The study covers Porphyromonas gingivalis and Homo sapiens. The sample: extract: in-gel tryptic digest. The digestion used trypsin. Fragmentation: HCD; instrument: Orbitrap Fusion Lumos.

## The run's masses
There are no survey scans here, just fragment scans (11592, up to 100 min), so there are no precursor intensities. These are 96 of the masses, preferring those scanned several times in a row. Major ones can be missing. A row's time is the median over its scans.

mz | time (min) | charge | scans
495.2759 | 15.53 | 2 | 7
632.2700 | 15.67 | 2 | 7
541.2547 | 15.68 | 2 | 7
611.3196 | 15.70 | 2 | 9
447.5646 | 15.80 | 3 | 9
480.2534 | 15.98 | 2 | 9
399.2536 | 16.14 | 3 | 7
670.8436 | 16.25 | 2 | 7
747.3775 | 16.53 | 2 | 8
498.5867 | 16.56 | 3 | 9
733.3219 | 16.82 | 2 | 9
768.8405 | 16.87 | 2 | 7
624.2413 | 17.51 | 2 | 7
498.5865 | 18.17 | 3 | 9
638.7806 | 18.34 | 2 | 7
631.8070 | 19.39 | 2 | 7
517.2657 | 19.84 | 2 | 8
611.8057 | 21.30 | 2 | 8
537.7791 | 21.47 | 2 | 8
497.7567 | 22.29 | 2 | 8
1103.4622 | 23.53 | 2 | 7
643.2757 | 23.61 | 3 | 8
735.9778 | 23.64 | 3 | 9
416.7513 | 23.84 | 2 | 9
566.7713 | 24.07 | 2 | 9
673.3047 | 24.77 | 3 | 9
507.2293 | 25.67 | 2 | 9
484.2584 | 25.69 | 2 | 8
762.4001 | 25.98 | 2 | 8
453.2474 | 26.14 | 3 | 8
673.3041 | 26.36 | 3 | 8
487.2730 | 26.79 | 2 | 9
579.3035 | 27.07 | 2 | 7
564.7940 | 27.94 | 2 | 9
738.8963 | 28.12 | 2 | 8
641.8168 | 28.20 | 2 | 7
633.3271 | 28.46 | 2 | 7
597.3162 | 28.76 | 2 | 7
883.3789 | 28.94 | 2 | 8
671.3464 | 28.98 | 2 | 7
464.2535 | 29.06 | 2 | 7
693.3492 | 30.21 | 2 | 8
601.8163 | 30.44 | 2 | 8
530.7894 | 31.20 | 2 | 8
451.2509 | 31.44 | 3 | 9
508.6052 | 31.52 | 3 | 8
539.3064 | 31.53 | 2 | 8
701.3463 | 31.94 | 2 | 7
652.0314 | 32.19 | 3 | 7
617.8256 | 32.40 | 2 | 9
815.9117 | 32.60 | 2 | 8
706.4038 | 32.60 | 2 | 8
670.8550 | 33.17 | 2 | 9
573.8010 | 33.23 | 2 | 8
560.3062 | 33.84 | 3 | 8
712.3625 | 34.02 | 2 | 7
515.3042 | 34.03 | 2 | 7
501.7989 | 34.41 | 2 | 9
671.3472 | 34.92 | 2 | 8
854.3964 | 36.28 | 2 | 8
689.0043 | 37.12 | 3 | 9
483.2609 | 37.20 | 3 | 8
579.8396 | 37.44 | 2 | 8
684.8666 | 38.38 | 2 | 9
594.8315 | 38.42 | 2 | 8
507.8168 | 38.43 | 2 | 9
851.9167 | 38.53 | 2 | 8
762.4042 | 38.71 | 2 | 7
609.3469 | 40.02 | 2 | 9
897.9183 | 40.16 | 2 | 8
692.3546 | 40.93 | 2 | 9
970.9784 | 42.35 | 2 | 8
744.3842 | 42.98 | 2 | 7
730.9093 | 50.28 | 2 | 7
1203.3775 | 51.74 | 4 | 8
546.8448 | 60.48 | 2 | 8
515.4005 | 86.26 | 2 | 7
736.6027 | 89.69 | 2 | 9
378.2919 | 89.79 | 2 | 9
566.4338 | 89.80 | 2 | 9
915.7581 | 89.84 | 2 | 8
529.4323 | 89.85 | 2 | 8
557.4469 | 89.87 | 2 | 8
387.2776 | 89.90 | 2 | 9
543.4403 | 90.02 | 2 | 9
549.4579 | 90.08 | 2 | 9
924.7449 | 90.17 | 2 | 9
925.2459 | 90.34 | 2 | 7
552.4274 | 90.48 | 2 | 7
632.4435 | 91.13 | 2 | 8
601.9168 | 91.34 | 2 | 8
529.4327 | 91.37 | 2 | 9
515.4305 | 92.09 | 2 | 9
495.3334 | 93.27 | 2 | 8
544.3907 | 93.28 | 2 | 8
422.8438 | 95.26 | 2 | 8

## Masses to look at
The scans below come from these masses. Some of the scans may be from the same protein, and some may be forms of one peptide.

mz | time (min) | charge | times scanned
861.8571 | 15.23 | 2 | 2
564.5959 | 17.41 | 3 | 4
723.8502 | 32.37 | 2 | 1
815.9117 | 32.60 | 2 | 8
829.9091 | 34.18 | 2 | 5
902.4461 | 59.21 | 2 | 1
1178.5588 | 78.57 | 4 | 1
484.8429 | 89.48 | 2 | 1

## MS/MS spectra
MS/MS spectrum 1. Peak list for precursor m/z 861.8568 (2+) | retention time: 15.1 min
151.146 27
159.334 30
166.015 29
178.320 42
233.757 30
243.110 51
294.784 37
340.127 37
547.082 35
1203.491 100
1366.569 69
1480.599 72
Peak annotations: nothing assigned
Peptide call: no peptide assigned

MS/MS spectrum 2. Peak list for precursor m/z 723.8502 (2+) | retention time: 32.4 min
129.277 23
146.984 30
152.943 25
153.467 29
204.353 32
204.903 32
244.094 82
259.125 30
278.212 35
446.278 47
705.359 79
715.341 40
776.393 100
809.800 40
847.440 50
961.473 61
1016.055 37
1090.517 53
Peak annotations: 776.393 is y8 | 244.094 is b2 | 705.359 is y7 | 961.473 is y10 | 1090.517 is y11 | 446.278 is y4 | 715.341 is precursor-NH3^2
Peptide call: QDLENAASGDATVR
Confidence in the match: secure

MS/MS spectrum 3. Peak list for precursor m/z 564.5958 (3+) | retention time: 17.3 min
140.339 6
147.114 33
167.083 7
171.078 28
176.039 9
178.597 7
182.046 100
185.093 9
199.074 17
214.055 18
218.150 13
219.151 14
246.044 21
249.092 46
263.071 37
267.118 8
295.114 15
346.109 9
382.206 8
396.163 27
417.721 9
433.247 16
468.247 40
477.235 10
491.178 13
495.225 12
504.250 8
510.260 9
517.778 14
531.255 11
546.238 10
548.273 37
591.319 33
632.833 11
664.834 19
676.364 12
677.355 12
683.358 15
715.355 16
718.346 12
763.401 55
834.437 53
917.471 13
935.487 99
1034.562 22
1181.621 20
Peak annotations: 935.487 is y9 | 763.401 is y7 | 834.437 is y8 | 249.092 is M(ox)T internal | 468.247 is y9^2 | 263.071 is b2 | 548.273 is y5 | 591.319 is y11^2 | 147.114 is y1 | 396.163 is TM(ox)F internal | 1034.562 is y10 | 1181.621 is y11 | 664.834 is y12^2 | 199.074 is b2-CH4SO | 433.247 is y4 | 715.355 is y13^2 | 295.114 is M(ox)F internal | 683.358 is y13-CH4SO^2 | 517.778 is y10^2 | 218.150 is y2 | 917.471 is y9-H2O | 676.364 is y6 | 632.833 is y12-CH4SO^2 | 531.255 is y5-NH3 | 417.721 is y8^2 | 346.109 is b3-H2O | 267.118 is M(ox)F-CO internal | 382.206 is y7^2
Peptide call: DM(ox)TM(ox)FVTASKDNTAK
Confidence in the match: secure

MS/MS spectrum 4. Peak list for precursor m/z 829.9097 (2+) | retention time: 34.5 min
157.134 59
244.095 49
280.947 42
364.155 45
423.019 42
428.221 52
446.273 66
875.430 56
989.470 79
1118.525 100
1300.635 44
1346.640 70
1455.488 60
Peak annotations: 1118.525 is y11 | 989.470 is y10 | 1346.640 is y13 | 446.273 is y4 | 157.134 is a2 | 875.430 is y9 | 428.221 is b4 | 244.095 is QD internal
Peptide call: ALQDLENAAS(fo)GDATVR
Confidence in the match: outside chance

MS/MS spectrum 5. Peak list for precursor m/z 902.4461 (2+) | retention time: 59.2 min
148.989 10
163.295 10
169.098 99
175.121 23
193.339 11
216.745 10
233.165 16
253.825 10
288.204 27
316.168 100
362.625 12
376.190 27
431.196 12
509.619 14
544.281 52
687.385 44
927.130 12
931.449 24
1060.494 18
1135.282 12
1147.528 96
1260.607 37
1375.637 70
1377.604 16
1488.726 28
Peak annotations: 316.168 is b3 | 169.098 is b2 | 1147.528 is y10 | 1375.637 is y12 | 544.281 is b5 | 687.385 is y6 | 1260.607 is y11 | 1488.726 is y13 | 376.190 is FID internal | 288.204 is y2 | 931.449 is y8 | 175.121 is y1 | 1060.494 is y9
Peptide call: PAFIDISEEDQAAELR
Confidence in the match: secure

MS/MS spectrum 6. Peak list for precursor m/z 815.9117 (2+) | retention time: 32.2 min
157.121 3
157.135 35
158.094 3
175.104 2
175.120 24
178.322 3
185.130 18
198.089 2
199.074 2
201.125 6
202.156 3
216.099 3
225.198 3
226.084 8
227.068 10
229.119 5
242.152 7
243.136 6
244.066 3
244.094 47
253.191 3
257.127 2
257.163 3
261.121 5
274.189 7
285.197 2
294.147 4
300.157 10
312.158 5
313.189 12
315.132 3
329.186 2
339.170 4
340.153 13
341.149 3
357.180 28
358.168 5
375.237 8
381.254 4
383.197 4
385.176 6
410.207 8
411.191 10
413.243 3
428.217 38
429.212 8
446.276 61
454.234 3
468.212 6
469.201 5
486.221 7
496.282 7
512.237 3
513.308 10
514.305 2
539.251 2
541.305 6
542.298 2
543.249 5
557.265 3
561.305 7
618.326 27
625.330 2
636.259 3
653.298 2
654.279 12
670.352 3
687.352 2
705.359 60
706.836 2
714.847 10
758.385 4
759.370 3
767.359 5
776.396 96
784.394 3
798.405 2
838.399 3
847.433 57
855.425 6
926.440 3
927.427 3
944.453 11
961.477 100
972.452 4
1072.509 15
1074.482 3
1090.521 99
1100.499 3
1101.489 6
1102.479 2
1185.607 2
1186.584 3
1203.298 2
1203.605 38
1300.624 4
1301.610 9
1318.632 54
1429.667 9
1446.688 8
Compared with scan 2, this peptide measures about 184.12 Da heavier. Shared peaks include scan 2's y4, y7, y8, y10 and y11. Shifted by that mass: that scan's b2 to 428.217 (b4 here).
Peak annotations: 961.477 is y10 | 1090.521 is y11 | 776.396 is y8 | 446.276 is y4 | 705.359 is y7 | 847.433 is y9 | 1318.632 is y13 | 244.094 is QD internal | 428.217 is b4 | 1203.605 is y12 | 157.135 is a2 | 357.180 is LQD internal | 618.326 is y6 | 175.120 is y1 | 185.130 is b2 | 1072.509 is y11-H2O | 313.189 is b3 | 944.453 is y10-NH3 | 513.308 is a5 | 714.847 is y14-H2O^2 | 411.191 is b4-NH3 | 1301.610 is y13-NH3 | 1429.667 is y14-NH3 | 410.207 is b4-H2O | 1446.688 is y14 | 375.237 is y3 | 242.152 is LQ internal | 486.221 is QDLE internal | 561.305 is y5 | 274.189 is y2 | 855.425 is b8 | 541.305 is b5 | 243.136 is LE internal | 201.125 is TV internal | 229.119 is DL internal | 767.359 is b7-NH3 | 1300.624 is y13-H2O | 758.385 is y8-H2O | 315.132 is ENA internal | 670.352 is b6 | 216.099 is ASG internal | 158.094 is y1-NH3 | 759.370 is y8-NH3 | 257.163 is y2-NH3 | 838.399 is b8-NH3 | 1186.584 is y12-NH3 | 784.394 is b7 | 687.352 is y7-H2O | 198.089 is ASG-H2O internal | 285.197 is a3 | 257.127 is NAA internal
Peptide call: ALQDLENAASGDATVR
Confidence in the match: secure

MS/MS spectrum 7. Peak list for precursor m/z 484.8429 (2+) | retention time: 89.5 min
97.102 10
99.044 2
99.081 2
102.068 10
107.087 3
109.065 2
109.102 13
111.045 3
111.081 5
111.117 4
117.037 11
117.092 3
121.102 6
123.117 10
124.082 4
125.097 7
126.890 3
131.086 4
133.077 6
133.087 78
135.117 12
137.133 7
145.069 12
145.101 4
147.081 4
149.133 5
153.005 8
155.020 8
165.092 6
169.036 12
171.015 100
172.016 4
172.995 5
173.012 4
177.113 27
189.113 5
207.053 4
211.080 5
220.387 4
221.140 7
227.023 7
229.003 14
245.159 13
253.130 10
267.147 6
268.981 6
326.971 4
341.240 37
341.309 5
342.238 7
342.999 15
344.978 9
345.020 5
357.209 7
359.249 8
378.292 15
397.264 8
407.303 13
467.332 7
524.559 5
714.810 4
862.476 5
Peak annotations: nothing assigned
Peptide call: no confident match

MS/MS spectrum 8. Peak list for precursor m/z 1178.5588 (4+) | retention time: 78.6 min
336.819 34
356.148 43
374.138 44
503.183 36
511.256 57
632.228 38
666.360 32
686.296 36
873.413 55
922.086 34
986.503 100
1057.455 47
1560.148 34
Peak annotations: 986.503 is y8 | 511.256 is y4 | 873.413 is y7 | 1057.455 is b9 | 374.138 is PM(ox)E internal | 356.148 is b3 | 632.228 is PM(ox)EEE internal | 503.183 is PM(ox)EE internal
Peptide call: PEETQTQDQPM(ox)EEEEVETFAFQAEIAQLM(ox)SLIINTFYSNK
Confidence in the match: uncertain

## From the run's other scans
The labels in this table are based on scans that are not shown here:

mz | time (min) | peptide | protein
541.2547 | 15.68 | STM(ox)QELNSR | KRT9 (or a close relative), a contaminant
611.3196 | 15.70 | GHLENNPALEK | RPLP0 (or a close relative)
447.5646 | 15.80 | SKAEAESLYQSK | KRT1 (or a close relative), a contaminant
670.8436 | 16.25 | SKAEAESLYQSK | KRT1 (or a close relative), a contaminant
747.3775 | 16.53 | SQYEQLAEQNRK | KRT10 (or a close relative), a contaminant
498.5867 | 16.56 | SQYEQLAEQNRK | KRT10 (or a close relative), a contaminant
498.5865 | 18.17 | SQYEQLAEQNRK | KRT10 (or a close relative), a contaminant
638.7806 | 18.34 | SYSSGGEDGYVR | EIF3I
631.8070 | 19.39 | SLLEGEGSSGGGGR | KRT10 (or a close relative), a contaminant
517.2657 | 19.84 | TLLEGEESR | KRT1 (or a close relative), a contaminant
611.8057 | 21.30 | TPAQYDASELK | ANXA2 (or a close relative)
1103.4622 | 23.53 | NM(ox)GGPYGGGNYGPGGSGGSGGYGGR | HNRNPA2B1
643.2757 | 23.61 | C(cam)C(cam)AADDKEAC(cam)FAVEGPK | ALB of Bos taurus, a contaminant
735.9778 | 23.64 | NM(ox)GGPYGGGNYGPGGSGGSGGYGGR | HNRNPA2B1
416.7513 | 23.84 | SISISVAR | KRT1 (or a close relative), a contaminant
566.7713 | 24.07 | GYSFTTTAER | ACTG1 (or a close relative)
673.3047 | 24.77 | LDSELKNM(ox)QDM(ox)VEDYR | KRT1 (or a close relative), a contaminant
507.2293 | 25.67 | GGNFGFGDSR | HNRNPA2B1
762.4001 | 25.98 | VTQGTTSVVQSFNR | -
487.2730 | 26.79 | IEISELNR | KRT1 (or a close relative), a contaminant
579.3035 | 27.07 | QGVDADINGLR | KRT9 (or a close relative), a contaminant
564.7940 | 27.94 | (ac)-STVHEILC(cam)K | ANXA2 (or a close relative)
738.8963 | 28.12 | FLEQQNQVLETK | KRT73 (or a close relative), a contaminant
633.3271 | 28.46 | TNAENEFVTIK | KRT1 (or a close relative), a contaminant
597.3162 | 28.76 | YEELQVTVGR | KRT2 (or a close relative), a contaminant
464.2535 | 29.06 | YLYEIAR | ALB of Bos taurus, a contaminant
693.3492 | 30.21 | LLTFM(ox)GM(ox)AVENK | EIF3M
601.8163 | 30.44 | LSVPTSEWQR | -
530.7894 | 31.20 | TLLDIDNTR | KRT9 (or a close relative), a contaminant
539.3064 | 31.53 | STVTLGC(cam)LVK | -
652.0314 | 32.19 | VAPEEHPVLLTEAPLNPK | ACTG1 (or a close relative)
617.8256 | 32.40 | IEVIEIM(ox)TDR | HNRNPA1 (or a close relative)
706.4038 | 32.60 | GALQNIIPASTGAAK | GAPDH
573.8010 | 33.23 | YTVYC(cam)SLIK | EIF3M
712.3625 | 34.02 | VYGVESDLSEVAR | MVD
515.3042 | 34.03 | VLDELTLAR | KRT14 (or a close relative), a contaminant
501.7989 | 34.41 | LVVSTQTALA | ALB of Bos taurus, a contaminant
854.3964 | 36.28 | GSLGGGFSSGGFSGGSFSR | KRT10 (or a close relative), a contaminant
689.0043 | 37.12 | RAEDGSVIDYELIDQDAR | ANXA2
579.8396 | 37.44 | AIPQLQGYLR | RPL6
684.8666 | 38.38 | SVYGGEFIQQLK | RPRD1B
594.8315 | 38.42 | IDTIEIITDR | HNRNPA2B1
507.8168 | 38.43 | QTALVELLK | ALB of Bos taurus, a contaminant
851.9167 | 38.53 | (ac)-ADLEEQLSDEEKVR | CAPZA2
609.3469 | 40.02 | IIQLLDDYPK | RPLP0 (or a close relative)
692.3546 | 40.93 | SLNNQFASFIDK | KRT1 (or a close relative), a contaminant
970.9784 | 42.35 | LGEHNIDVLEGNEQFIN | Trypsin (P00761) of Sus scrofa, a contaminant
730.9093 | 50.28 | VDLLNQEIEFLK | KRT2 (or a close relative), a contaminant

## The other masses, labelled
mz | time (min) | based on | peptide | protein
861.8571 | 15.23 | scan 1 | no label | -
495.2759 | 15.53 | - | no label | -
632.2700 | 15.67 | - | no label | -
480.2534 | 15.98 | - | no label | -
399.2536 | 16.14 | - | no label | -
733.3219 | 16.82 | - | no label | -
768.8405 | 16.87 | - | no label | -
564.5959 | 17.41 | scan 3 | DM(ox)TM(ox)FVTASKDNTAK | EIF3I
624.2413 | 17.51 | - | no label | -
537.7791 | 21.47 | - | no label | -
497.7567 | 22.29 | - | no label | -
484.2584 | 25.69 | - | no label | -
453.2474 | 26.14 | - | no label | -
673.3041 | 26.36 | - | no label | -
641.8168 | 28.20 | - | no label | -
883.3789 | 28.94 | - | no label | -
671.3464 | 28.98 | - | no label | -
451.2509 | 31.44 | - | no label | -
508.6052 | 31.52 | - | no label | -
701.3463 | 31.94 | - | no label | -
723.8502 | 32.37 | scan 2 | QDLENAASGDATVR | RPRD1B
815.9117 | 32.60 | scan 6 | ALQDLENAASGDATVR | RPRD1B
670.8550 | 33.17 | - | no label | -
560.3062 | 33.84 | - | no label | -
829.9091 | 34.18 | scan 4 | ALQDLENAAS(fo)GDATVR (only a guess) | RPRD1B, if the peptide is right
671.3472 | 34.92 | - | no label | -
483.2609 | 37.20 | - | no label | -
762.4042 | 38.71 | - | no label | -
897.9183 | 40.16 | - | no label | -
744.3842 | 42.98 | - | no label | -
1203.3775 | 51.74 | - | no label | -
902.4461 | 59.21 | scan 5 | PAFIDISEEDQAAELR | EIF3M
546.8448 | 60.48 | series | likely a PEG-type polymer or detergent, in a series with steps of C2H4O | -
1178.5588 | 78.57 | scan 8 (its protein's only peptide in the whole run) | PEETQTQDQPM(ox)EEEEVETFAFQAEIAQLM(ox)SLIINTFYSNK (uncertain) | HSP90AA1 (or a close relative), if the peptide is right (rests on one peptide)
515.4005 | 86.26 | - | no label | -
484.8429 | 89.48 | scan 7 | no label | -
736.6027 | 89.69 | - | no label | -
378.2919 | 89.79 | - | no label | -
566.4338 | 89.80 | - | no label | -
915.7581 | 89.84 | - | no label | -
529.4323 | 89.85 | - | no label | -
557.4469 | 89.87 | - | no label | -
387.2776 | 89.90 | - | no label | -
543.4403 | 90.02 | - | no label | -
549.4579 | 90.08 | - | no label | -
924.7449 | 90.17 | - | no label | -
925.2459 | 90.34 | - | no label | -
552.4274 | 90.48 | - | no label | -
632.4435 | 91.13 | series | likely a PEG-type polymer or detergent, in a series with steps of C2H4O | -
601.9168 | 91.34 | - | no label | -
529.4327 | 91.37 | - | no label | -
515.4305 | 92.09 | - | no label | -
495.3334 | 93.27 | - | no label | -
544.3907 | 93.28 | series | likely a PEG-type polymer or detergent, in a series with steps of C2H4O | -
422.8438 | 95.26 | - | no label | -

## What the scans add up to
- Scans 2 and 6: 2 peptides of Regulation of nuclear pre-mRNA domain-containing protein 1B (RPRD1B, Q9NQG5). These scans cover residues 183-198 of its 326 residues. Scan 4 may belong here too.